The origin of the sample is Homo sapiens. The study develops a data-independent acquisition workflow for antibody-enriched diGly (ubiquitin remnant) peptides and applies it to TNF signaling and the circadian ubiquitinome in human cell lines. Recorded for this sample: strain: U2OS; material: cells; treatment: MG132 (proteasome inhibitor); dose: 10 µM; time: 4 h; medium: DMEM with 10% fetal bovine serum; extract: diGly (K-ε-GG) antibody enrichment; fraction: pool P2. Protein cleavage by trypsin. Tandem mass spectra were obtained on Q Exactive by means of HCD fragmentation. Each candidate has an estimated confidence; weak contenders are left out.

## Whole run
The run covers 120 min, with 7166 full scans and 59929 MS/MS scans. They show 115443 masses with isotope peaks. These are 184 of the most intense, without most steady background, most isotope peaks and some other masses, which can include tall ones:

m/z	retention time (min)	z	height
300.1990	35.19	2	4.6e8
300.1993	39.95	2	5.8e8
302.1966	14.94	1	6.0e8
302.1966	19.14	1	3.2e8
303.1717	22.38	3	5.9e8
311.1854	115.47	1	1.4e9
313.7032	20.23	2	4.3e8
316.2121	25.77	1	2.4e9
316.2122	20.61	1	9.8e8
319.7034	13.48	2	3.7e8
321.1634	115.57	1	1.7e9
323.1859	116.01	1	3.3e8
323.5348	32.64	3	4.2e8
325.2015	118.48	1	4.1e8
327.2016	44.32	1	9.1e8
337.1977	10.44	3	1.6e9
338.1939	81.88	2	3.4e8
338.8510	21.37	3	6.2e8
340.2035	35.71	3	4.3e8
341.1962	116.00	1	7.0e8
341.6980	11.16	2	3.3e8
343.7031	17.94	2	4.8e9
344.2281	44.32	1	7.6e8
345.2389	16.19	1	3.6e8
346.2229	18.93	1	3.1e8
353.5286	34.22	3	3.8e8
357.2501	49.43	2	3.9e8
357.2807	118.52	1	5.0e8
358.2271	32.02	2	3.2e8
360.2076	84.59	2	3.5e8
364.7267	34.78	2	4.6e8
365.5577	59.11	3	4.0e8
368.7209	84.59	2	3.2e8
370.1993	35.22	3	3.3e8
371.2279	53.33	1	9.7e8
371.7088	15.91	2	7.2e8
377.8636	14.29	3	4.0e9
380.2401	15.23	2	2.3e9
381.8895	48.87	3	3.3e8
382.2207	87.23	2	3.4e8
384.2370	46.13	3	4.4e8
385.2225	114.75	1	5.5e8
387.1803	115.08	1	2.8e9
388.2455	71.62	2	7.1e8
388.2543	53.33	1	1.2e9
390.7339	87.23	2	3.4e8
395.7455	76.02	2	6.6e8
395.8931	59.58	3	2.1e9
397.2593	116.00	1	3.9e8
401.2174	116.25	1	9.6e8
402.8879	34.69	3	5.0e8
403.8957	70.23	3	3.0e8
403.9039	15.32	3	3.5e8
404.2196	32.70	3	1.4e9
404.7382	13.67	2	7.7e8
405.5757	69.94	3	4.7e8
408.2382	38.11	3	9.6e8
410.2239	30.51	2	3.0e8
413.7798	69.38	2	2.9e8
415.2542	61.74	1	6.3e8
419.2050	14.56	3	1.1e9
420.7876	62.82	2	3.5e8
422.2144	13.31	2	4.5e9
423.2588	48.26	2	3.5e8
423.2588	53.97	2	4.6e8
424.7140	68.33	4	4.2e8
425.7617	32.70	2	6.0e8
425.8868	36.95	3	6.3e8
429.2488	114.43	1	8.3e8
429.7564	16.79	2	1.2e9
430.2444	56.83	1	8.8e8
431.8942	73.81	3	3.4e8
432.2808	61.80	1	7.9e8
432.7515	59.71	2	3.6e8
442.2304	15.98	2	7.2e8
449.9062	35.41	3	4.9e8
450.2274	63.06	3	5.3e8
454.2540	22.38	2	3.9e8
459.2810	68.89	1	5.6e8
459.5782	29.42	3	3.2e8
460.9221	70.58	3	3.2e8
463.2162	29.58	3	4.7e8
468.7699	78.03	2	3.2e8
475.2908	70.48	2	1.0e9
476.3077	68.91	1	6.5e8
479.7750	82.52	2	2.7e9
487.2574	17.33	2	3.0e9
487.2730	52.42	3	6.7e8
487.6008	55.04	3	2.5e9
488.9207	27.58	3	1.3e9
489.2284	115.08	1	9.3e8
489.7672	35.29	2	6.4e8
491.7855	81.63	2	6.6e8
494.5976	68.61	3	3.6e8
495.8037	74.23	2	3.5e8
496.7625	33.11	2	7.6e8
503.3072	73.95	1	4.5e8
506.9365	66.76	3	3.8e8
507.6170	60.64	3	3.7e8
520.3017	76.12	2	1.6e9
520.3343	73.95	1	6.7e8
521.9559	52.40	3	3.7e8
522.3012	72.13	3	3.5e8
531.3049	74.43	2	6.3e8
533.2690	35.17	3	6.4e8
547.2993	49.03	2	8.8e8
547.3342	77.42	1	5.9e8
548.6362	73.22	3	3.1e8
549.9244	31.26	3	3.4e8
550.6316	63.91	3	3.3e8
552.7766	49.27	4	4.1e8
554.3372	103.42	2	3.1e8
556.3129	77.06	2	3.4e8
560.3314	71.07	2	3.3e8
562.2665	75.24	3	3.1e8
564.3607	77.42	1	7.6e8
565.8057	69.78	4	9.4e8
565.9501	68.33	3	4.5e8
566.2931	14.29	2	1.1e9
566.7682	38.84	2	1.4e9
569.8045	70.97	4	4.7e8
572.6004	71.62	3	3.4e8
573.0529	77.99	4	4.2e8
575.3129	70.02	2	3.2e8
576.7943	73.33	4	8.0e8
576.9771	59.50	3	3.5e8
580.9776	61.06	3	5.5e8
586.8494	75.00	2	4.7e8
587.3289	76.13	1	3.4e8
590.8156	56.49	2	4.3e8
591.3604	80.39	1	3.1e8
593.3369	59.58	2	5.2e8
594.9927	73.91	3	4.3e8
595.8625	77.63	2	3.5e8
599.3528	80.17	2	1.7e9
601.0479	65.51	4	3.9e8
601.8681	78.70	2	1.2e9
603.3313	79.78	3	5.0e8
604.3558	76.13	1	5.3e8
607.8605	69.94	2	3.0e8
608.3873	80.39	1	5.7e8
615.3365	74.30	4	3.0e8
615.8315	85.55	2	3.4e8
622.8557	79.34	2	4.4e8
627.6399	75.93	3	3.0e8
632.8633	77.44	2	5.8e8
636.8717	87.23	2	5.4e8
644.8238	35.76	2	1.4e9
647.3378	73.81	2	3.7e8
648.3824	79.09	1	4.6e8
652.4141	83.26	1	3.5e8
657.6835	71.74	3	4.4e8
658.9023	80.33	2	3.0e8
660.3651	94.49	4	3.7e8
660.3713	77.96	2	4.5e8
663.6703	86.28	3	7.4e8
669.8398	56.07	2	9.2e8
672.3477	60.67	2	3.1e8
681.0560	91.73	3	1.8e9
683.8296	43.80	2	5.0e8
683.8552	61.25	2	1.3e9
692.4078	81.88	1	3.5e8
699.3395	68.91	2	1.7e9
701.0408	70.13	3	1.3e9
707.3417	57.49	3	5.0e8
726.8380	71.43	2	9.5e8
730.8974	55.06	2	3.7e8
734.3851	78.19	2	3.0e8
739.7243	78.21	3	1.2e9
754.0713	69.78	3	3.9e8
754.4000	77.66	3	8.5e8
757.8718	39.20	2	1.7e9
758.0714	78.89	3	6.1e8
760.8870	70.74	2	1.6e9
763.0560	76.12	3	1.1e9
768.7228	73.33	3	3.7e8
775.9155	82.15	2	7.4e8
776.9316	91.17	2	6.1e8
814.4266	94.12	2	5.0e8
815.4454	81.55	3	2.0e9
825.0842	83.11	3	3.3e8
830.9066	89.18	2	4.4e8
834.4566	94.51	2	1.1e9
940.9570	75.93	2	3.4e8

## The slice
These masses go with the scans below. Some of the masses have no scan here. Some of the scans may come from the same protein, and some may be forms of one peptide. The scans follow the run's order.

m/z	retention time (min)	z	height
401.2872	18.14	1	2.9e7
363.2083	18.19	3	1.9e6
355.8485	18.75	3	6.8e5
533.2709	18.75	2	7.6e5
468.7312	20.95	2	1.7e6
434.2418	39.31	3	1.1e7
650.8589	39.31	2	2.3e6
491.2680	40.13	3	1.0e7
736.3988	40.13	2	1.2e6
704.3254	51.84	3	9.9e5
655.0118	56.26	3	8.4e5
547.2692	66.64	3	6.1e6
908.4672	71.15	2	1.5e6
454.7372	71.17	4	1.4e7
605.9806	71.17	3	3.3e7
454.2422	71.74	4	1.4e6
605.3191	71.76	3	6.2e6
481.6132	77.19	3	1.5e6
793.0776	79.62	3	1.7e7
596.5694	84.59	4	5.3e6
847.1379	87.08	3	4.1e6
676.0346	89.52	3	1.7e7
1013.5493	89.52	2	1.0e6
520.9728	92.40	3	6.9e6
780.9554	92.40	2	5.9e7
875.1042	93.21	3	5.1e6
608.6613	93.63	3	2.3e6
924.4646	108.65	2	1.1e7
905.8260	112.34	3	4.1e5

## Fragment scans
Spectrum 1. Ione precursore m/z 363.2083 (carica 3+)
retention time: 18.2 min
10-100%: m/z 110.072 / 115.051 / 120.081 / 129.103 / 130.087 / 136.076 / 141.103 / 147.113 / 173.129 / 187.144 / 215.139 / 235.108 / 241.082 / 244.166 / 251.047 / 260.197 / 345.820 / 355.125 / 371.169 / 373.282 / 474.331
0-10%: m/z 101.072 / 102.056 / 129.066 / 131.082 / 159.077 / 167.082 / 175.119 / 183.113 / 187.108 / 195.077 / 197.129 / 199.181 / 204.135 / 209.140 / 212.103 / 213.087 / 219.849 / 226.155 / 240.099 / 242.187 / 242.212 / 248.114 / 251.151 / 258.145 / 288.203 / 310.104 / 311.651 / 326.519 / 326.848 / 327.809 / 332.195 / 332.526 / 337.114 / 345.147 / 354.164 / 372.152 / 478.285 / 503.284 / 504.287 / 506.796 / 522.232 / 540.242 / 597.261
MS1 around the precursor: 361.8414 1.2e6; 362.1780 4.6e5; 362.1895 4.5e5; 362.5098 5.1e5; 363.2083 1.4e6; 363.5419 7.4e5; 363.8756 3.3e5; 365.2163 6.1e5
Proposed peptide: QENK[GG]TLLK
Confidence: 0.99
Annotation: 147.113 = y1, 260.197 = y2, 373.282 = y3, 187.144 = y3(2+), 474.331 = y4, 372.152 = b3, 129.103 = y1-18, 130.087 = y1-17, 242.187 = y2-18, 240.099 = b2-18, 241.082 = b2-17, 355.125 = b3-17, 597.261 = b4-17, 101.072 = a1, 102.056 = Imm-E

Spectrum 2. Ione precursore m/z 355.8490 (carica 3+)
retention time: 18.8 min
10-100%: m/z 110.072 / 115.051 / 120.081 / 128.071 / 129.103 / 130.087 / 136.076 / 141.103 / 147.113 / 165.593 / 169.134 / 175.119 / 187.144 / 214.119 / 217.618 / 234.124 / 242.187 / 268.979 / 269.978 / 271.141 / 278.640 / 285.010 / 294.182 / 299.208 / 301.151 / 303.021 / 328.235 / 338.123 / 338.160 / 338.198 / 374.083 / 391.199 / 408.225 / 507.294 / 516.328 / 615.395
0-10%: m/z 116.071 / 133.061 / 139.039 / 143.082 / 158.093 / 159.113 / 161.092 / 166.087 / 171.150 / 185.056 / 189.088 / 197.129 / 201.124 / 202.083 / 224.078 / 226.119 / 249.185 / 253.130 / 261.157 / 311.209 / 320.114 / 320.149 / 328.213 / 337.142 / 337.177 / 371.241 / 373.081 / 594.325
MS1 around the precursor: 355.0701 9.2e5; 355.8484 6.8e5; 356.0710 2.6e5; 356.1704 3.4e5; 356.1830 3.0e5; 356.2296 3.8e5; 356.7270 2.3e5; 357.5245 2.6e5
Proposed peptide: DK[GG]NSVNFK
Confidence: 0.99
Annotation: 147.113 = y1, 294.182 = y2, 408.225 = y3, 507.294 = y4, 594.325 = y5, 129.103 = y1-18, 130.087 = y1-17, 391.199 = y3-17, 120.081 = Imm-F

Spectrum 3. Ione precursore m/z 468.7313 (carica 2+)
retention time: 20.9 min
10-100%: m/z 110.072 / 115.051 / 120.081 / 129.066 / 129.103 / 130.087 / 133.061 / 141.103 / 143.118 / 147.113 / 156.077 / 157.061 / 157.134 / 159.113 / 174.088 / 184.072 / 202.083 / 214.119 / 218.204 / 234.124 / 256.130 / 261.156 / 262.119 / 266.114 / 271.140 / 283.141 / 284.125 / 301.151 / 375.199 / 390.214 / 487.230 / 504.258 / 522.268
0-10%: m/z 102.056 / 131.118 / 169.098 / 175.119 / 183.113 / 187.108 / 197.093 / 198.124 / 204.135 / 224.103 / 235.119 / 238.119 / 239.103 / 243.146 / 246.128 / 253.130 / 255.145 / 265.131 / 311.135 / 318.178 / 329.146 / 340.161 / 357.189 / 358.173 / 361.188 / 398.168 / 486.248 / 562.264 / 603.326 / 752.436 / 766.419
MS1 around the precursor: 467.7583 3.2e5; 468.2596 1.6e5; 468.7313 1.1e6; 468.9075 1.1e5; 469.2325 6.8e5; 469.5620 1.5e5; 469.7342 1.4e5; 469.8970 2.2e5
Proposed peptide: NSVNFK[GG]N
Confidence: 0.99
Annotation: 133.061 = y1, 375.199 = y2, 522.268 = y3, 202.083 = b2, 301.151 = b3, 562.264 = b5, 115.051 = y1-18, 357.189 = y2-18, 358.173 = y2-17, 504.258 = y3-18, 184.072 = b2-18, 283.141 = b3-18, 284.125 = b3-17, 398.168 = b4-17, 174.088 = a2, 361.188 = int VNF, 603.326 = int VNFK[GG], 120.081 = Imm-F

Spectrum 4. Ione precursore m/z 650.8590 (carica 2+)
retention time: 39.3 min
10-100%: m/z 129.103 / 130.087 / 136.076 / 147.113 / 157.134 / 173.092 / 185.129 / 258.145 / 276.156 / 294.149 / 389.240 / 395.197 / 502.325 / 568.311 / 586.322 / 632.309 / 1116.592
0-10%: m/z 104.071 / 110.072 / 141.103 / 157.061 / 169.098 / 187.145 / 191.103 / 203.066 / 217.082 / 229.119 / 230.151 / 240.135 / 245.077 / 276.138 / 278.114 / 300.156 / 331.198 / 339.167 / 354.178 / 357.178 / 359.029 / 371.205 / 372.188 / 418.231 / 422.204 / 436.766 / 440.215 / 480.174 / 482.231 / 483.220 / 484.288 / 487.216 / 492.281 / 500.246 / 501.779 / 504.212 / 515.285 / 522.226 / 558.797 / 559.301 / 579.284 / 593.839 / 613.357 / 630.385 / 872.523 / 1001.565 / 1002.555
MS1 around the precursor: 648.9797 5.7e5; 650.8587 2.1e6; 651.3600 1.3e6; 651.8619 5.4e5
Proposed peptide: ALDEK[GG]QLIEK
Confidence: 0.99
Annotation: 147.113 = y1, 276.156 = y2, 389.240 = y3, 502.325 = y4, 630.385 = y5, 872.523 = y6, 436.766 = y6(2+), 1001.565 = y7, 1116.592 = y8, 558.797 = y8(2+), 185.129 = b2, 300.156 = b3, 129.103 = y1-18, 130.087 = y1-17, 258.145 = y2-18, 613.357 = y5-17, 492.281 = y7-18(2+), 157.134 = a2, 484.288 = int K[GG]QL, 487.216 = int DEK[GG], 500.246 = int EK[GG]Q

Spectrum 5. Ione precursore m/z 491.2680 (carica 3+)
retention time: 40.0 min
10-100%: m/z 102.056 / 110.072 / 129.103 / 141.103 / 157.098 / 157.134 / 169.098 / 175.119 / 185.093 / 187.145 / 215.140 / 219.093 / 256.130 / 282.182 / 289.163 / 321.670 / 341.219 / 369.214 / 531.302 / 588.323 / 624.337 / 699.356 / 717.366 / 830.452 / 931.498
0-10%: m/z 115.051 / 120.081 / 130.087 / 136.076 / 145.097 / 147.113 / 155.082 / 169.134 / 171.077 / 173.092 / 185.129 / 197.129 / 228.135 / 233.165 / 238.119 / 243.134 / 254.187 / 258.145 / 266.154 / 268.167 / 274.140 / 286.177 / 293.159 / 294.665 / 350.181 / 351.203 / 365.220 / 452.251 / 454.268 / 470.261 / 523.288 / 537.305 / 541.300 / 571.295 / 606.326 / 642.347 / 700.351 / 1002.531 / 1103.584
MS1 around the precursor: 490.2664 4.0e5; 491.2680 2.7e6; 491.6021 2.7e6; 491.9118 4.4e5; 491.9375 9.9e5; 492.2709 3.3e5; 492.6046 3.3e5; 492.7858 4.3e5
Proposed peptide: SPAITATLEGK[GG]NR
Confidence: 0.99
Annotation: 175.119 = y1, 289.163 = y2, 531.302 = y3, 266.154 = y3(2+), 588.323 = y4, 294.665 = y4(2+), 717.366 = y5, 830.452 = y6, 931.498 = y7, 1002.531 = y8, 1103.584 = y9, 185.093 = b2, 256.130 = b3, 369.214 = b4, 470.261 = b5, 541.300 = b6, 642.347 = b7, 571.295 = y4-17, 699.356 = y5-18, 350.181 = y5-18(2+), 238.119 = b3-18, 351.203 = b4-18, 452.251 = b5-18, 523.288 = b6-18, 624.337 = b7-18, 157.098 = a2, 228.135 = a3, 341.219 = a4, 141.103 = int PA-28, 145.097 = int TA-28, 155.082 = int TA-18, 157.134 = int AI-28, 169.098 = int PA, 173.092 = int TA, 185.129 = int AI, 187.145 = int IT-28, 197.129 = int IT-18, 215.140 = int IT, 243.134 = int LE, 268.167 = int AIT-18, 274.140 = int TAT, 282.182 = int PAI, 286.177 = int AIT, 454.268 = int PAITA, 102.056 = Imm-E

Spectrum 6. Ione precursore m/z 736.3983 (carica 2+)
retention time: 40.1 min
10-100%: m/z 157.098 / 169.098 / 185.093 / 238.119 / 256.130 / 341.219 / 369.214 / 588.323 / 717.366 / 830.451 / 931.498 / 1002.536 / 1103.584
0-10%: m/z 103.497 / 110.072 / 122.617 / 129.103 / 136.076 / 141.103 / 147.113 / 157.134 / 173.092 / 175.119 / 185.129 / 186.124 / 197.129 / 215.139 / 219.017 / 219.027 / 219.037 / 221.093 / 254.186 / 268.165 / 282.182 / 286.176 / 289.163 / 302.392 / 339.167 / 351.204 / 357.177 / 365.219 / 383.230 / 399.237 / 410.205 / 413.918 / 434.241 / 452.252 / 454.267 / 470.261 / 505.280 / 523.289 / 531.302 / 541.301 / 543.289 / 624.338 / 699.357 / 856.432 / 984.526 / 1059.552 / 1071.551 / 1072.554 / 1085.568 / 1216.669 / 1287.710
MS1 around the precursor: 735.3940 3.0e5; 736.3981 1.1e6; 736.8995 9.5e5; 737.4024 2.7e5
Same neutral mass as scan 5, in a different charge state and at about the same time. Recurring here: that scan's y2, y3, y4, y5, y6, y7, y8 and y9.
Proposed peptide: SPAITATLEGK[GG]NR
Confidence: 0.99
Annotation: 175.119 = y1, 289.163 = y2, 531.302 = y3, 588.323 = y4, 717.366 = y5, 830.451 = y6, 931.498 = y7, 1002.536 = y8, 1103.584 = y9, 1216.669 = y10, 1287.710 = y11, 185.093 = b2, 256.130 = b3, 369.214 = b4, 470.261 = b5, 541.301 = b6, 699.357 = y5-18, 984.526 = y8-18, 1085.568 = y9-18, 543.289 = y9-18(2+), 238.119 = b3-18, 351.204 = b4-18, 452.252 = b5-18, 523.289 = b6-18, 624.338 = b7-18, 157.098 = a2, 341.219 = a4, 141.103 = int PA-28, 157.134 = int AI-28, 169.098 = int PA, 173.092 = int TA, 185.129 = int AI, 197.129 = int IT-18, 215.139 = int IT, 268.165 = int AIT-18, 282.182 = int PAI, 286.176 = int AIT, 383.230 = int PAIT, 454.267 = int PAITA

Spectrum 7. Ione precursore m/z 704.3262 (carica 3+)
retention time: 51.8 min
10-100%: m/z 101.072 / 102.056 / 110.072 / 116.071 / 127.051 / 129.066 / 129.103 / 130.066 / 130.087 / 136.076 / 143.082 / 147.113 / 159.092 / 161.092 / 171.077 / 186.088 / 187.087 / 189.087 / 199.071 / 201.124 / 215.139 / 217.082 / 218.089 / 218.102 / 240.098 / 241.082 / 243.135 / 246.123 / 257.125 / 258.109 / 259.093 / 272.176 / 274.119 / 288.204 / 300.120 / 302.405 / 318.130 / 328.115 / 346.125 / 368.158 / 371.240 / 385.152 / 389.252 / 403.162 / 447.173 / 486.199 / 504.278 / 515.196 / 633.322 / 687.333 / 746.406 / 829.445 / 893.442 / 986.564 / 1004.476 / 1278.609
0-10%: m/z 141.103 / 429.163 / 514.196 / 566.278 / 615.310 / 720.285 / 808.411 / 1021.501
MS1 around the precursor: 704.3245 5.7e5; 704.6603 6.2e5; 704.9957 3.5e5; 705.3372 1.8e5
Proposed peptide: TSEESWIEQQM[Oxidation]LEDK[GG]K
Confidence: 0.99
Annotation: 147.113 = y1, 389.252 = y2, 504.278 = y3, 633.322 = y4, 746.406 = y5, 893.442 = y6, 1021.501 = y7, 1278.609 = y9, 189.087 = b2, 318.130 = b3, 447.173 = b4, 720.285 = b6, 129.103 = y1-18, 130.087 = y1-17, 371.240 = y2-18, 615.310 = y4-18, 829.445 = y6-64, 1004.476 = y7-17, 566.278 = y8-18(2+), 171.077 = b2-18, 300.120 = b3-18, 429.163 = b4-18, 161.092 = a2, 199.071 = int SE-18, 215.139 = int IE-28, 217.082 = int SE, 240.098 = int EQ-18, 241.082 = int EE-18, 243.135 = int IE, 246.123 = int SW-28, 257.125 = int QQ, 258.109 = int EQ, 259.093 = int EE, 274.119 = int SW, 328.115 = int SEE-18, 346.125 = int SEE, 385.152 = int ESW-18, 403.162 = int ESW, 101.072 = Imm-Q, 102.056 = Imm-E, 159.092 = Imm-W

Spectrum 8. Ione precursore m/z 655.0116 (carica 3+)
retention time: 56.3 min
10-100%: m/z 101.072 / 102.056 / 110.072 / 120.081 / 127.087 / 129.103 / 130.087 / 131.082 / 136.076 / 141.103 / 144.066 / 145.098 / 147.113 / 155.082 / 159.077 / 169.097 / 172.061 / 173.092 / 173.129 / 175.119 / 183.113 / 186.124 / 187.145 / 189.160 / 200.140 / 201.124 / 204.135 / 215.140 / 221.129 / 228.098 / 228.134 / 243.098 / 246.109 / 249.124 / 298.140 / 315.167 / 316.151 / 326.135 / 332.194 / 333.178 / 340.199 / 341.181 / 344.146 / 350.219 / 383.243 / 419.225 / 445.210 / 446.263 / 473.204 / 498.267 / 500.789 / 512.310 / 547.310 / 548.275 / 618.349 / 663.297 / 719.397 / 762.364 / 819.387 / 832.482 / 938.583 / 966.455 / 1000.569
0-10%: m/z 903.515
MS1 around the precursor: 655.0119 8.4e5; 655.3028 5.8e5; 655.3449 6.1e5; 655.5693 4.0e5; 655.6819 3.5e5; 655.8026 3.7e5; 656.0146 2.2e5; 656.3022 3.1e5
Proposed peptide: SASLQM[Oxidation]K[GG]SPAITATLEGK
Confidence: 0.99
Annotation: 147.113 = y1, 204.135 = y2, 333.178 = y3, 446.263 = y4, 547.310 = y5, 618.349 = y6, 719.397 = y7, 832.482 = y8, 903.515 = y9, 1000.569 = y10, 500.789 = y10(2+), 159.077 = b2, 246.109 = b3, 129.103 = y1-18, 130.087 = y1-17, 186.124 = y2-18, 315.167 = y3-18, 316.151 = y3-17, 228.098 = b3-18, 341.181 = b4-18, 131.082 = a2, 498.267 = int K[GG]SPA, 101.072 = Imm-Q, 102.056 = Imm-E

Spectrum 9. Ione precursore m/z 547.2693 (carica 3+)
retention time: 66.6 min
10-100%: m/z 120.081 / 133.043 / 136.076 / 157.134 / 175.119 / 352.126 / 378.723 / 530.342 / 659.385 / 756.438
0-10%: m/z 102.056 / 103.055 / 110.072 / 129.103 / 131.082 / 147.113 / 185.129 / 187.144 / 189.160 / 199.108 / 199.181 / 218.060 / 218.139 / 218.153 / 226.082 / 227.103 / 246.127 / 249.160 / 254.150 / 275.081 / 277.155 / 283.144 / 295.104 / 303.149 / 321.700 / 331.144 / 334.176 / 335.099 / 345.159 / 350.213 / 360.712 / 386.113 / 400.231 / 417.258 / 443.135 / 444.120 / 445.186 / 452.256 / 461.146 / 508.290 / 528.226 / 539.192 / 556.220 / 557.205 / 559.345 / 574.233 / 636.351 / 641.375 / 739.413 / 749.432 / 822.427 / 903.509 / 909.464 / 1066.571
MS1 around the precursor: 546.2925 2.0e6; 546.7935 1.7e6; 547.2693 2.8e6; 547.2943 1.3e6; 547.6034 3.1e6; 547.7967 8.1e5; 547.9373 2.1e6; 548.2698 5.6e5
Proposed peptide: ENC[Carbamidomethyl]GIYFPEIK[GG]R
Confidence: 0.99
Annotation: 175.119 = y1, 417.258 = y2, 530.342 = y3, 659.385 = y4, 756.438 = y5, 378.723 = y5(2+), 903.509 = y6, 452.256 = y6(2+), 1066.571 = y7, 461.146 = b4, 574.233 = b5, 400.231 = y2-17, 641.375 = y4-18, 739.413 = y5-17, 226.082 = b2-18, 386.113 = b3-18, 443.135 = b4-18, 444.120 = b4-17, 556.220 = b5-18, 557.205 = b5-17, 102.056 = a1, 199.108 = int PE-28, 218.060 = int C[Carbamidomethyl]G, 227.103 = int PE, 249.160 = int IY-28, 275.081 = int NC[Carbamidomethyl], 277.155 = int IY, 331.144 = int C[Carbamidomethyl]GI, 334.176 = int GIY, 445.186 = int NC[Carbamidomethyl]GI, 120.081 = Imm-F, 133.043 = Imm-C(cam), 136.076 = Imm-Y

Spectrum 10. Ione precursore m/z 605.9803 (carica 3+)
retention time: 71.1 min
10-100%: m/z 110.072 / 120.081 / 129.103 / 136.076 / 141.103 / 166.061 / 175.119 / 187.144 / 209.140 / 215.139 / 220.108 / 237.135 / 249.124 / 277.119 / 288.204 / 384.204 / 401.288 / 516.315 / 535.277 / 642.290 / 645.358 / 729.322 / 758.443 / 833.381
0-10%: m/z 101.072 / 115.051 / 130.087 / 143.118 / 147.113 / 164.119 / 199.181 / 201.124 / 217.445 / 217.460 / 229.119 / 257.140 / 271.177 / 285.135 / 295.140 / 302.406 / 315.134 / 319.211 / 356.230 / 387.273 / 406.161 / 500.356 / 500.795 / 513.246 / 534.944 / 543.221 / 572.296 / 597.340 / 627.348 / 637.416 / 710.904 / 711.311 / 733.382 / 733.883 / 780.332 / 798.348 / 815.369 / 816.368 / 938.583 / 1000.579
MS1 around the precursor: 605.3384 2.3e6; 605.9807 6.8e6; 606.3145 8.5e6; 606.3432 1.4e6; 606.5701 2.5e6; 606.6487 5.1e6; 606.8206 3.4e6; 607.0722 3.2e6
Proposed peptide: VHFEESSK[GG]LEDLLR
Confidence: 0.99
Annotation: 175.119 = y1, 288.204 = y2, 401.288 = y3, 516.315 = y4, 645.358 = y5, 758.443 = y6, 1000.579 = y7, 500.795 = y7(2+), 237.135 = b2, 384.204 = b3, 513.246 = b4, 642.290 = b5, 729.322 = b6, 271.177 = y2-17, 627.348 = y5-18, 711.311 = b6-18, 798.348 = b7-18, 209.140 = a2, 201.124 = int DL-28, 229.119 = int DL, 249.124 = int FE-28, 257.140 = int HF-28, 277.119 = int FE, 285.135 = int HF, 356.230 = int K[GG]L, 406.161 = int FEE, 543.221 = int HFEE, 110.072 = Imm-H, 120.081 = Imm-F

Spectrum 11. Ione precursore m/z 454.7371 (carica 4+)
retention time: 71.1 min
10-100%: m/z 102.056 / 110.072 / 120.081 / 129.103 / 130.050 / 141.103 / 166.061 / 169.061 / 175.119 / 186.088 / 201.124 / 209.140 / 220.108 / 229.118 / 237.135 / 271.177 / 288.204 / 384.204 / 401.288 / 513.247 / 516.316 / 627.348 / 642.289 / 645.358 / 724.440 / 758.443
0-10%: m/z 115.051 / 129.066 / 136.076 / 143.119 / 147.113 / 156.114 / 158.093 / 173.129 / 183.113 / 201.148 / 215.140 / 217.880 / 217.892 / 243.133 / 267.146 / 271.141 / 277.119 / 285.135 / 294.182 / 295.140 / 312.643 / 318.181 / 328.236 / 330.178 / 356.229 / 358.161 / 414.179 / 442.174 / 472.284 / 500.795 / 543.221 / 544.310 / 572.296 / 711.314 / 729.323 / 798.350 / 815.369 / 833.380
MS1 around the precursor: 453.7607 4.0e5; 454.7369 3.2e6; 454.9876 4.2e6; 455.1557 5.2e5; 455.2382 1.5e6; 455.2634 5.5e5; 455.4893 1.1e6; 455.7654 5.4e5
Same neutral mass as scan 10, in a different charge state and at about the same time. The peaks in common include scan 10's b6, y1, y2, y3, y4, y5, y6 and y7(2+).
Proposed peptide: VHFEESSK[GG]LEDLLR
Confidence: 0.99
Annotation: 175.119 = y1, 288.204 = y2, 401.288 = y3, 201.148 = y3(2+), 516.316 = y4, 645.358 = y5, 758.443 = y6, 500.795 = y7(2+), 544.310 = y8(2+), 237.135 = b2, 384.204 = b3, 513.247 = b4, 642.289 = b5, 729.323 = b6, 158.093 = y1-17, 271.177 = y2-17, 627.348 = y5-18, 312.643 = b5-18(2+), 711.314 = b6-18, 798.350 = b7-18, 209.140 = a2, 201.124 = int DL-28, 215.140 = int LE-28, 229.118 = int DL, 243.133 = int LE, 277.119 = int FE, 285.135 = int HF, 328.236 = int K[GG]L-28, 330.178 = int SK[GG], 356.229 = int K[GG]L, 358.161 = int LED, 414.179 = int HFE, 543.221 = int HFEE, 102.056 = Imm-E, 110.072 = Imm-H, 120.081 = Imm-F

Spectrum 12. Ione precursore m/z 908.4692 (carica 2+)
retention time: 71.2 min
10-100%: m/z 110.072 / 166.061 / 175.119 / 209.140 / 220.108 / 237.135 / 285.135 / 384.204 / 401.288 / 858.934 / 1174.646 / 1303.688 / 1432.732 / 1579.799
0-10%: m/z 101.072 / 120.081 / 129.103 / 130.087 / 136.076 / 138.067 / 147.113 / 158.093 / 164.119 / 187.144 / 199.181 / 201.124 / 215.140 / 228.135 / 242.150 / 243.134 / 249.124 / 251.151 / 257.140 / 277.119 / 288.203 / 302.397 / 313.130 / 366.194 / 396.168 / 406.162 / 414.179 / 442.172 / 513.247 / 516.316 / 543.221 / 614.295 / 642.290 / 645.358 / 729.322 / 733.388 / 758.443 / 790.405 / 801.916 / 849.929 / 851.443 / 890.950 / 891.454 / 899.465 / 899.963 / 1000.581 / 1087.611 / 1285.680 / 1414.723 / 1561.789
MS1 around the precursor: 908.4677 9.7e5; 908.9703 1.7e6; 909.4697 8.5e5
Same neutral mass as scan 11, at another charge and at about the same time. Recurring here: that scan's b5, b6, y1, y2, y3, y4, y5 and y6.
Proposed peptide: VHFEESSK[GG]LEDLLR
Confidence: 0.99
Annotation: 175.119 = y1, 288.203 = y2, 401.288 = y3, 516.316 = y4, 645.358 = y5, 758.443 = y6, 1000.581 = y7, 1087.611 = y8, 1174.646 = y9, 1303.688 = y10, 1432.732 = y11, 1579.799 = y12, 790.405 = y12(2+), 858.934 = y13(2+), 237.135 = b2, 384.204 = b3, 513.247 = b4, 642.290 = b5, 729.322 = b6, 158.093 = y1-17, 1285.680 = y10-18, 1414.723 = y11-18, 1561.789 = y12-18, 849.929 = y13-18(2+), 366.194 = b3-18, 209.140 = a2, 614.295 = a5, 899.465 = precursor-18(2+), 899.963 = precursor-17(2+), 215.140 = int LE-28, 243.134 = int LE, 249.124 = int FE-28, 257.140 = int HF-28, 277.119 = int FE, 285.135 = int HF, 396.168 = int HFE-18, 406.162 = int FEE, 414.179 = int HFE, 543.221 = int HFEE, 110.072 = Imm-H, 120.081 = Imm-F

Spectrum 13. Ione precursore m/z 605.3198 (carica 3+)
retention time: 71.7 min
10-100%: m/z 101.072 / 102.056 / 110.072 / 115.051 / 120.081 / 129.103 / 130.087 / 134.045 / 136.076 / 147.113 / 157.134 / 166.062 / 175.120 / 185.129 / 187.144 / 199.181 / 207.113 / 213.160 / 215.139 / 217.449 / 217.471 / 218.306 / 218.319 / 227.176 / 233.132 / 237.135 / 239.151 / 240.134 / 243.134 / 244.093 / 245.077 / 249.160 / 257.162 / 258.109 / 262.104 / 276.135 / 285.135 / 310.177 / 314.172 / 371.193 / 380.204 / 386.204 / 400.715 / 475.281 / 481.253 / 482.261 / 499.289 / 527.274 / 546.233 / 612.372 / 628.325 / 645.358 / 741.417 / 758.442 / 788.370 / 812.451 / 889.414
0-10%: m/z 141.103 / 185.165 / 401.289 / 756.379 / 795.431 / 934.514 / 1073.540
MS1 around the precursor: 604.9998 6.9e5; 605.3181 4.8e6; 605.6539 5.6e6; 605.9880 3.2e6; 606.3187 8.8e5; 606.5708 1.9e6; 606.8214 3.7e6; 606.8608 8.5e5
Proposed peptide: KQELLEALTK[GG]HFQD
Confidence: 0.99
Annotation: 134.045 = y1, 262.104 = y2, 546.233 = y4, 788.370 = y5, 889.414 = y6, 1073.540 = y8, 257.162 = b2, 386.204 = b3, 499.289 = b4, 612.372 = b5, 741.417 = b6, 812.451 = b7, 244.093 = y2-18, 245.077 = y2-17, 239.151 = b2-18, 240.134 = b2-17, 482.261 = b4-17, 795.431 = b7-17, 314.172 = int LEA, 371.193 = int QEL, 481.253 = int TK[GG]H, 527.274 = int K[GG]HF, 628.325 = int TK[GG]HF, 101.072 = Imm-Q, 102.056 = Imm-E, 110.072 = Imm-H, 120.081 = Imm-F

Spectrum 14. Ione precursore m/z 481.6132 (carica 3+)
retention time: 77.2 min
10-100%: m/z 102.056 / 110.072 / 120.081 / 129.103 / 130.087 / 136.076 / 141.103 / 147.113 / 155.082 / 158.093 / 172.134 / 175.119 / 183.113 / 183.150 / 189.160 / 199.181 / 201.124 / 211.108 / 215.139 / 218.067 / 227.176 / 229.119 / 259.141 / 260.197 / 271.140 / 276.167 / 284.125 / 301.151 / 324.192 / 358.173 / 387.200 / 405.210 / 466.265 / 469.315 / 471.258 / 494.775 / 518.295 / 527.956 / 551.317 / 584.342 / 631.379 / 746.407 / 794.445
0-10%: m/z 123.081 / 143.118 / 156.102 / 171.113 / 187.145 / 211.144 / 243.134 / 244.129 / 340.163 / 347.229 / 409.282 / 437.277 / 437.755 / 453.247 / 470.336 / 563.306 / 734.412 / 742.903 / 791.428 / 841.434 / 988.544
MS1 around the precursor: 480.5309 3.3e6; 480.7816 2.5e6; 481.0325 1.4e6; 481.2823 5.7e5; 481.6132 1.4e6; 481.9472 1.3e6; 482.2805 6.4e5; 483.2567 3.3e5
Proposed peptide: EVLLK[GG]DLLETR
Confidence: 0.99
Annotation: 175.119 = y1, 276.167 = y2, 405.210 = y3, 518.295 = y4, 631.379 = y5, 746.407 = y6, 988.544 = y7, 494.775 = y7(2+), 551.317 = y8(2+), 229.119 = b2, 158.093 = y1-17, 259.141 = y2-17, 387.200 = y3-18, 211.108 = b2-18, 324.192 = b3-18, 437.277 = b4-18, 794.445 = b6-18, 102.056 = a1, 201.124 = a2, 199.181 = int LL-28, 215.139 = int LE-28, 227.176 = int LL, 243.134 = int LE, 358.173 = int K[GG]D, 469.315 = int LLK[GG], 471.258 = int LK[GG]D, 584.342 = int LLK[GG]D

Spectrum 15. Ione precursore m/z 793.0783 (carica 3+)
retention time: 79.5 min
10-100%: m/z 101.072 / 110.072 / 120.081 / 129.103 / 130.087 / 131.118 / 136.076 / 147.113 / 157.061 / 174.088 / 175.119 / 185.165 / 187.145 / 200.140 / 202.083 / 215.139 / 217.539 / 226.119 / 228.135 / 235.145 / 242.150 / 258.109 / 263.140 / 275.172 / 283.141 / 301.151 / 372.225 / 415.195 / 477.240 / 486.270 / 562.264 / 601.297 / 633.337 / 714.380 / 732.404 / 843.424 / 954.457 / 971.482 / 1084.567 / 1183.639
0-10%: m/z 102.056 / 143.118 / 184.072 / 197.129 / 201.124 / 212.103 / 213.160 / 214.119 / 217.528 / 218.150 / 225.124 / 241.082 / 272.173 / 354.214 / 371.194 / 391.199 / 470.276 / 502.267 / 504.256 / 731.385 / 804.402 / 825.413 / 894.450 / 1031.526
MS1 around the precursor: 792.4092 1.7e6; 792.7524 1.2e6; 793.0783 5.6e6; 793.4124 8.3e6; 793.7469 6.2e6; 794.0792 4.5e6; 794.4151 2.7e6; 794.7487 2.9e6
Relative to scan 3, the neutral mass is about 1440.77 Da heavier. Shared peaks include that scan's b2, b3 and b5.
Proposed peptide: NSVNFK[GG]NIYVLQELDNPGAK
Confidence: 0.99
Annotation: 147.113 = y1, 218.150 = y2, 275.172 = y3, 372.225 = y4, 486.270 = y5, 601.297 = y6, 714.380 = y7, 843.424 = y8, 971.482 = y9, 1084.567 = y10, 1183.639 = y11, 202.083 = b2, 301.151 = b3, 415.195 = b4, 562.264 = b5, 804.402 = b6, 1031.526 = b8, 129.103 = y1-18, 130.087 = y1-17, 200.140 = y2-18, 201.124 = y2-17, 354.214 = y4-18, 825.413 = y8-18, 954.457 = y9-17, 477.240 = y9-18(2+), 184.072 = b2-18, 283.141 = b3-18, 174.088 = a2, 185.165 = int VL-28, 212.103 = int NP, 213.160 = int VL, 214.119 = int VN, 226.119 = int PGA, 228.135 = int NI, 235.145 = int YV-28, 242.150 = int LQ, 258.109 = int QE, 263.140 = int YV, 371.194 = int LQE, 391.199 = int NIY, 470.276 = int K[GG]NI, 504.256 = int NFK[GG], 633.337 = int K[GG]NIY, 101.072 = Imm-Q, 102.056 = Imm-E, 120.081 = Imm-F, 136.076 = Imm-Y

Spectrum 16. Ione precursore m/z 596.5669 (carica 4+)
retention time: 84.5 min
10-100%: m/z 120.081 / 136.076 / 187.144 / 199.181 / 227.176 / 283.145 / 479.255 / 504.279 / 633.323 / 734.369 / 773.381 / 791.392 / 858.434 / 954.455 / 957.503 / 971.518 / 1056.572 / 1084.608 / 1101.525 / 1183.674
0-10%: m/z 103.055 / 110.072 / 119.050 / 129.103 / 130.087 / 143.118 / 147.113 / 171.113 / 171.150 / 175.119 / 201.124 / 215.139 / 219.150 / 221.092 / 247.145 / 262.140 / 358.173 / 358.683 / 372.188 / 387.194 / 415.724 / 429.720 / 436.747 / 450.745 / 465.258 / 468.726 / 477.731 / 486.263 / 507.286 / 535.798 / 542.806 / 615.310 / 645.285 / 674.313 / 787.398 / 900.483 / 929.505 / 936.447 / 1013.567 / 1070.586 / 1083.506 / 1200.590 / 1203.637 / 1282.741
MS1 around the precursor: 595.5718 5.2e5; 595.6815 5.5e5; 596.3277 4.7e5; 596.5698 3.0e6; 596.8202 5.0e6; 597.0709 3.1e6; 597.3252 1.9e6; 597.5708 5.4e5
Proposed peptide: IISSDRDLLAVVFYGTEK[GG]DK
Confidence: 0.99
Annotation: 147.113 = y1, 262.140 = y2, 504.279 = y3, 633.323 = y4, 734.369 = y5, 791.392 = y6, 954.455 = y7, 477.731 = y7(2+), 1101.525 = y8, 1200.590 = y9, 227.176 = b2, 787.398 = b7, 900.483 = b8, 450.745 = b8(2+), 1013.567 = b9, 507.286 = b9(2+), 1084.608 = b10, 542.806 = b10(2+), 1183.674 = b11, 1282.741 = b12, 129.103 = y1-18, 130.087 = y1-17, 486.263 = y3-18, 615.310 = y4-18, 358.683 = y5-18(2+), 773.381 = y6-18, 387.194 = y6-18(2+), 936.447 = y7-18, 468.726 = y7-18(2+), 1083.506 = y8-18, 199.181 = a2, 143.118 = int AV-28, 171.113 = int AV, 201.124 = int IS, 219.150 = int VF-28, 221.092 = int YG, 247.145 = int VF, 358.173 = int K[GG]D, 372.188 = int EK[GG], 120.081 = Imm-F, 136.076 = Imm-Y

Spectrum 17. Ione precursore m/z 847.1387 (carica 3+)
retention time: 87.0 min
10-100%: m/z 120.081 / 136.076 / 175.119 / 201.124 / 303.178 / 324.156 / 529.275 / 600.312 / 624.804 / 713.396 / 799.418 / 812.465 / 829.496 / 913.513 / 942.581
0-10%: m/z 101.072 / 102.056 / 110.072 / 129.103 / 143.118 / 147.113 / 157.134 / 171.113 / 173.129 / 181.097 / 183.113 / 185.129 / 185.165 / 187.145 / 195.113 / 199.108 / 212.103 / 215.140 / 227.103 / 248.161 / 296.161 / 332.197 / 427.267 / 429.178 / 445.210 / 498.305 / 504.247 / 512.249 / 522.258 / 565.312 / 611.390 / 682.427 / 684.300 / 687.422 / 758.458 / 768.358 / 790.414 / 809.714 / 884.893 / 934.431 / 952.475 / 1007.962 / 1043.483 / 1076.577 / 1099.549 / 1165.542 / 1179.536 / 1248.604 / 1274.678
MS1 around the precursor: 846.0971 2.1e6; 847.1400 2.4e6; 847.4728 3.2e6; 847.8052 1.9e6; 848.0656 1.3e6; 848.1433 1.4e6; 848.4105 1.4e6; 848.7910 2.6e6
Proposed peptide: IAAK[GG]LAFLPPEPTYTVLAPEQR
Confidence: 0.99
Annotation: 175.119 = y1, 303.178 = y2, 529.275 = y4, 600.312 = y5, 713.396 = y6, 812.465 = y7, 913.513 = y8, 1076.577 = y9, 1274.678 = y11, 799.418 = y14(2+), 185.129 = b2, 498.305 = b4, 611.390 = b5, 682.427 = b6, 829.496 = b7, 942.581 = b8, 512.249 = y4-17, 790.414 = y14-18(2+), 157.134 = a2, 171.113 = int PT-28, 173.129 = int TV-28, 181.097 = int PT-18, 183.113 = int TV-18, 195.113 = int PP, 199.108 = int PT, 201.124 = int TV, 227.103 = int PE, 324.156 = int PPE, 332.197 = int LAF, 427.267 = int AK[GG]L, 522.258 = int PPEPT, 101.072 = Imm-Q, 102.056 = Imm-E, 120.081 = Imm-F, 136.076 = Imm-Y

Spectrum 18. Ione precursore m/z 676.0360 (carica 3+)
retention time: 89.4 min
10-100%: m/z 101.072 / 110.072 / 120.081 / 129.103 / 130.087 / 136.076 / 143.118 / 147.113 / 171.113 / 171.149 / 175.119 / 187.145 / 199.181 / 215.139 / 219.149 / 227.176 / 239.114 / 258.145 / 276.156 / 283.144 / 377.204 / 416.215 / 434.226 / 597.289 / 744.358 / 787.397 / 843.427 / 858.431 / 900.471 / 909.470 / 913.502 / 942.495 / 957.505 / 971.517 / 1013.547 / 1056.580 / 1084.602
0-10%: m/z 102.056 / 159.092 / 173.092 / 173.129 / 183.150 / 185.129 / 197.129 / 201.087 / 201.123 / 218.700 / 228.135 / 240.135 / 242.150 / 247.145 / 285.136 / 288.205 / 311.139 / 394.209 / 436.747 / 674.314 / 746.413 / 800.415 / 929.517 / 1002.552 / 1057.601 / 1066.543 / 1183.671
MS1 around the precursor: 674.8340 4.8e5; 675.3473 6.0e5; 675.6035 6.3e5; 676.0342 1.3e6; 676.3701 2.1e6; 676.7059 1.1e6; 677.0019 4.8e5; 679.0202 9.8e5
Against scan 16, this peptide measures about 357.15 Da lighter. Recurring here: that scan's b2, b7, b10, b11 and y1. Shifted by that mass: scan 16's y7 to 597.289 (y5 here), y8 to 744.358 (y6 here), y9 to 843.427 (y7 here).
Proposed peptide: IISSDRDLLAVVFYGTEK
Confidence: 0.99
Annotation: 147.113 = y1, 276.156 = y2, 377.204 = y3, 434.226 = y4, 597.289 = y5, 744.358 = y6, 843.427 = y7, 942.495 = y8, 227.176 = b2, 787.397 = b7, 1084.602 = b10, 1183.671 = b11, 129.103 = y1-18, 130.087 = y1-17, 258.145 = y2-18, 416.215 = y4-18, 199.181 = a2, 1013.547 = precursor(2+), 143.118 = int AV-28, 171.113 = int AV, 173.129 = int IS-28, 185.129 = int LA, 201.123 = int IS, 219.149 = int VF-28, 247.145 = int VF, 283.144 = int FY-28, 311.139 = int FY, 102.056 = Imm-E, 120.081 = Imm-F, 136.076 = Imm-Y

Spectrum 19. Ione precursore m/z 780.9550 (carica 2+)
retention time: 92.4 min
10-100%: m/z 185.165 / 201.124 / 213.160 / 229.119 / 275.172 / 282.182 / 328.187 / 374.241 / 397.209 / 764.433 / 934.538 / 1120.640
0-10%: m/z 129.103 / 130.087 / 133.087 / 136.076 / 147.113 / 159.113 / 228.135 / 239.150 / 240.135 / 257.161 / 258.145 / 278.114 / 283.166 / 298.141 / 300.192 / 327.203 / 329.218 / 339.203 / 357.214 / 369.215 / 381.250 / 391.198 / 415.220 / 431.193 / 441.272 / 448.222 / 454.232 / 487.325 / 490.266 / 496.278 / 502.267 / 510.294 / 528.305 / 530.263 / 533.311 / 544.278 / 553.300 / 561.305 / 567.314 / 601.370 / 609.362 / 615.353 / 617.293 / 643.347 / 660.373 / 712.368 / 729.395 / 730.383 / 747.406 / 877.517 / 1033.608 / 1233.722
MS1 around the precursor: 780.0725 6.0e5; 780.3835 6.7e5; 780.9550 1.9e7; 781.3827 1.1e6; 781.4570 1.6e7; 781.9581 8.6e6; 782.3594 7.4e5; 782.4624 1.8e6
Proposed peptide: DIVISVGIYNLVQK
Confidence: 0.99
Annotation: 147.113 = y1, 275.172 = y2, 374.241 = y3, 487.325 = y4, 601.370 = y5, 764.433 = y6, 877.517 = y7, 934.538 = y8, 1033.608 = y9, 1120.640 = y10, 1233.722 = y11, 229.119 = b2, 328.187 = b3, 441.272 = b4, 528.305 = b5, 129.103 = y1-18, 130.087 = y1-17, 257.161 = y2-18, 258.145 = y2-17, 357.214 = y3-17, 747.406 = y6-17, 510.294 = b5-18, 609.362 = b6-18, 201.124 = a2, 300.192 = a3, 185.165 = int IV-28, 213.160 = int IV, 228.135 = int NL, 278.114 = int YN, 327.203 = int NLV, 391.198 = int IYN, 448.222 = int GIYN, 490.266 = int YNLV, 136.076 = Imm-Y

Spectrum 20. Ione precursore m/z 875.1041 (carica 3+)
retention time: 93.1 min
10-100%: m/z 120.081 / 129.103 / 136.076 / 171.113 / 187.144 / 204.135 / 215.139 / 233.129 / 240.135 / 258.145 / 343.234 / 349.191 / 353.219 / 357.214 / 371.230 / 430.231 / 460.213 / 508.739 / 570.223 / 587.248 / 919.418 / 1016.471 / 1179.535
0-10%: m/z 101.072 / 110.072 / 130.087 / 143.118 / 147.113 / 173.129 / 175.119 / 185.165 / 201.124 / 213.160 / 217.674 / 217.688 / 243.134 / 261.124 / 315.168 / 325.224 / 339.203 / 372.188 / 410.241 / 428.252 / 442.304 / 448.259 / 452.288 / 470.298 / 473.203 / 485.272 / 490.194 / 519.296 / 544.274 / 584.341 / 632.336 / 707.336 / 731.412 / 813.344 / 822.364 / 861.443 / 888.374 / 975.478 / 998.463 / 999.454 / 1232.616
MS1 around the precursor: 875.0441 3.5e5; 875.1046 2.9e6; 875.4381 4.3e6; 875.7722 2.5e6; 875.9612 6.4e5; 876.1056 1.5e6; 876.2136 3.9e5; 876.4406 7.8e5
Proposed peptide: LGSLVDEFK[GG]ELVYPPDYNPEGK
Confidence: 0.99
Annotation: 147.113 = y1, 204.135 = y2, 430.231 = y4, 544.274 = y5, 707.336 = y6, 822.364 = y7, 919.418 = y8, 460.213 = y8(2+), 1016.471 = y9, 508.739 = y9(2+), 1179.535 = y10, 171.113 = b2, 258.145 = b3, 371.230 = b4, 470.298 = b5, 861.443 = b8, 1232.616 = b10, 129.103 = y1-18, 130.087 = y1-17, 315.168 = y3-18, 998.463 = y9-18, 999.454 = y9-17, 240.135 = b3-18, 353.219 = b4-18, 452.288 = b5-18, 143.118 = a2, 343.234 = a4, 442.304 = a5, 173.129 = int SL-28, 185.165 = int LV-28, 201.124 = int SL, 213.160 = int LV, 215.139 = int EL-28, 233.129 = int YP-28, 243.134 = int EL, 261.124 = int YP, 357.214 = int GSLV, 372.188 = int K[GG]E, 473.203 = int YPPD, 485.272 = int K[GG]EL, 490.194 = int PDYN, 584.341 = int K[GG]ELV, 587.248 = int PPDYN, 120.081 = Imm-F, 136.076 = Imm-Y

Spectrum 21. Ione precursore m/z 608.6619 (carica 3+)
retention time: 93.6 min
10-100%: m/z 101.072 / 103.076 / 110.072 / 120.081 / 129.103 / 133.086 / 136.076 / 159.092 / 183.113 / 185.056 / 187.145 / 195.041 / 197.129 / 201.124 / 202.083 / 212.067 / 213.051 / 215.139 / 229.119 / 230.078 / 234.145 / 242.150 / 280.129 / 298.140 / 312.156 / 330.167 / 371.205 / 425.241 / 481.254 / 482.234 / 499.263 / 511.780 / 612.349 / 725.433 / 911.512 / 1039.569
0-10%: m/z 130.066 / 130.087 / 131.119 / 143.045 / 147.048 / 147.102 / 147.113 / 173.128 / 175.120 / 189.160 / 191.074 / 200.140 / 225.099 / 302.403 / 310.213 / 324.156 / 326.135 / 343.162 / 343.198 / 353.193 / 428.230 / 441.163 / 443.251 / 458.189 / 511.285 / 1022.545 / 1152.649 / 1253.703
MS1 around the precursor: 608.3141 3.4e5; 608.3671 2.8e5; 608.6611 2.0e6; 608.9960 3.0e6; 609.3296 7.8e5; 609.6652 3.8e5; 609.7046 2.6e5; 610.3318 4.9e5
Proposed peptide: DNIDITLQWLIQHSK
Confidence: 0.99
Annotation: 147.113 = y1, 234.145 = y2, 371.205 = y3, 499.263 = y4, 612.349 = y5, 725.433 = y6, 911.512 = y7, 1039.569 = y8, 1152.649 = y9, 1253.703 = y10, 230.078 = b2, 343.162 = b3, 458.189 = b4, 129.103 = y1-18, 130.087 = y1-17, 353.193 = y3-18, 481.254 = y4-18, 482.234 = y4-17, 1022.545 = y8-17, 511.285 = y8-18(2+), 511.780 = y8-17(2+), 212.067 = b2-18, 213.051 = b2-17, 326.135 = b3-17, 441.163 = b4-17, 202.083 = a2, 187.145 = int IT-28, 197.129 = int IT-18, 201.124 = int ID-28, 215.139 = int IT, 225.099 = int HS, 229.119 = int ID, 242.150 = int LQ, 312.156 = int DIT-18, 330.167 = int DIT, 343.198 = int TLQ, 428.230 = int LQW, 443.251 = int IDIT, 101.072 = Imm-Q, 110.072 = Imm-H, 159.092 = Imm-W

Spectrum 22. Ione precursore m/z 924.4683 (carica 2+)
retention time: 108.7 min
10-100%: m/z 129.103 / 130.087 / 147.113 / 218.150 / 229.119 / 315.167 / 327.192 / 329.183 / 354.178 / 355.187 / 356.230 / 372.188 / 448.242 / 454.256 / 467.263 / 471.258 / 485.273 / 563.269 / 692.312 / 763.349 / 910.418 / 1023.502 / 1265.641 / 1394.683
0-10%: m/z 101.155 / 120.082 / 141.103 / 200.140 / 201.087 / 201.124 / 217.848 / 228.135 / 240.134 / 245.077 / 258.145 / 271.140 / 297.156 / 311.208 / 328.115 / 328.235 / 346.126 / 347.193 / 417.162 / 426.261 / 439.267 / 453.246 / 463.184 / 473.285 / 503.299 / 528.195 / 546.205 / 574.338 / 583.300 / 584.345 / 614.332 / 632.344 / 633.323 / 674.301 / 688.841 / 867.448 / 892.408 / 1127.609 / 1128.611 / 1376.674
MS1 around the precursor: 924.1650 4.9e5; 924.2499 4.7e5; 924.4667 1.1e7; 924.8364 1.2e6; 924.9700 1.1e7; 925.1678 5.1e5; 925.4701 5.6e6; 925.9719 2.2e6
Proposed peptide: unknown

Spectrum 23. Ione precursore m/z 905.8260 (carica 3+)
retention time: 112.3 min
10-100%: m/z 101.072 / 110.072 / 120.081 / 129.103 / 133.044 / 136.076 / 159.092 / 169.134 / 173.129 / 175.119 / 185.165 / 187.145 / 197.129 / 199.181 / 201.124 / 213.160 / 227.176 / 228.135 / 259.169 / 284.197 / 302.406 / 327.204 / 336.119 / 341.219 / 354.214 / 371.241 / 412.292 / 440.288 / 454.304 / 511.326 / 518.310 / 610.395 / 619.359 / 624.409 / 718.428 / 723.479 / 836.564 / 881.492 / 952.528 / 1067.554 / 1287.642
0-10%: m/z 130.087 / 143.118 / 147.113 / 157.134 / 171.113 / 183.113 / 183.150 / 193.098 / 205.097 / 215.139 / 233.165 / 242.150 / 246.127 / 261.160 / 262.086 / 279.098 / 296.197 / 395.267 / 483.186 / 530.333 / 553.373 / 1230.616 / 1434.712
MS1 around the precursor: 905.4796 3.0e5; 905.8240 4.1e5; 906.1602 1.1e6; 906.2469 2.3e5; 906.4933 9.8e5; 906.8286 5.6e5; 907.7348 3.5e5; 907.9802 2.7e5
Proposed peptide: IVAGVLGLIATC[Carbamidomethyl]LFGYDAYVTFPVR
Confidence: 0.99
Annotation: 175.119 = y1, 371.241 = y3, 518.310 = y4, 619.359 = y5, 718.428 = y6, 881.492 = y7, 952.528 = y8, 1067.554 = y9, 1230.616 = y10, 1287.642 = y11, 1434.712 = y12, 213.160 = b2, 284.197 = b3, 341.219 = b4, 440.288 = b5, 553.373 = b6, 610.395 = b7, 723.479 = b8, 836.564 = b9, 354.214 = y3-17, 185.165 = a2, 412.292 = a5, 143.118 = int VA-28, 169.134 = int PV-28, 171.113 = int VA, 173.129 = int VT-28, 183.113 = int VT-18, 197.129 = int PV, 199.181 = int LI-28, 201.124 = int VT, 205.097 = int FG, 227.176 = int LI, 228.135 = int VAG, 233.165 = int LF-28, 261.160 = int LF, 262.086 = int TC[Carbamidomethyl], 279.098 = int YD, 327.204 = int VAGV, 336.119 = int GYD, 483.186 = int FGYD, 120.081 = Imm-F, 133.044 = Imm-C(cam), 136.076 = Imm-Y

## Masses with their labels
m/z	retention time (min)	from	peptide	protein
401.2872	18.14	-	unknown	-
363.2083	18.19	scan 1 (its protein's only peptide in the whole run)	QENK[GG]TLLK	PAWR (rests on one peptide)
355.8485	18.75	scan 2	DK[GG]NSVNFK	XRCC6
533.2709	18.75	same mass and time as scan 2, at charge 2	DK[GG]NSVNFK	XRCC6
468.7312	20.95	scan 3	NSVNFK[GG]N	XRCC6 (or a close relative)
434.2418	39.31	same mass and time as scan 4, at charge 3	ALDEK[GG]QLIEK	ARL8B
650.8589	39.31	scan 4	ALDEK[GG]QLIEK	ARL8B
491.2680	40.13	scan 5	SPAITATLEGK[GG]NR	UBA3
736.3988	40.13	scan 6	SPAITATLEGK[GG]NR	UBA3
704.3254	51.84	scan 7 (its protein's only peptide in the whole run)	TSEESWIEQQM[Oxidation]LEDK[GG]K	OTUD5 (rests on one peptide)
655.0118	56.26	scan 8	SASLQM[Oxidation]K[GG]SPAITATLEGK	UBA3
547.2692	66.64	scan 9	ENC[Carbamidomethyl]GIYFPEIK[GG]R	NT5DC1
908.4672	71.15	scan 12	VHFEESSK[GG]LEDLLR	XRCC6
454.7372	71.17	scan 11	VHFEESSK[GG]LEDLLR	XRCC6
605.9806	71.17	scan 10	VHFEESSK[GG]LEDLLR	XRCC6
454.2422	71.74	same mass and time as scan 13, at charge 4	KQELLEALTK[GG]HFQD	XRCC6
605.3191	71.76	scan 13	KQELLEALTK[GG]HFQD	XRCC6
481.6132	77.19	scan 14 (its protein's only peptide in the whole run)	EVLLK[GG]DLLETR	CGN (rests on one peptide)
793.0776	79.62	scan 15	NSVNFK[GG]NIYVLQELDNPGAK	XRCC6
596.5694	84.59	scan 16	IISSDRDLLAVVFYGTEK[GG]DK	XRCC6
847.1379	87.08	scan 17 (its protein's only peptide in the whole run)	IAAK[GG]LAFLPPEPTYTVLAPEQR	ABHD17C (rests on one peptide)
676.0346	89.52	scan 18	IISSDRDLLAVVFYGTEK	XRCC6
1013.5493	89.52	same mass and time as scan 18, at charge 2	IISSDRDLLAVVFYGTEK	XRCC6
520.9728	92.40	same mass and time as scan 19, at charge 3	DIVISVGIYNLVQK	XRCC6
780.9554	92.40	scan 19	DIVISVGIYNLVQK	XRCC6
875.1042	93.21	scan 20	LGSLVDEFK[GG]ELVYPPDYNPEGK	XRCC6
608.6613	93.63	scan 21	DNIDITLQWLIQHSK	ARL8B (or a close relative)
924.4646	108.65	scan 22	unknown	-
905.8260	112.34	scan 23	IVAGVLGLIATC[Carbamidomethyl]LFGYDAYVTFPVR	PLP2

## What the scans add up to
- Scans 2, 3, 10, 11, 12, 13, 15, 16, 18, 19 and 20: 9 peptides of X-ray repair cross-complementing protein 6 (XRCC6, P12956). These scans cover residues 75-114, 231-244, 266-279, 518-539 and 596-609 of its 609 residues. 1 of the peptides could also come from a close relative.
- Scans 4 and 21: 2 peptides of ADP-ribosylation factor-like protein 8B (ARL8B, Q9NVJ2). These scans cover residues 137-146 and 168-182 of its 186 residues. 1 of the peptides could also come from a close relative.
- Scans 5, 6 and 8: 2 peptides of NEDD8-activating enzyme E1 catalytic subunit (UBA3, Q8TBC4). These scans cover residues 392-411 of its 463 residues.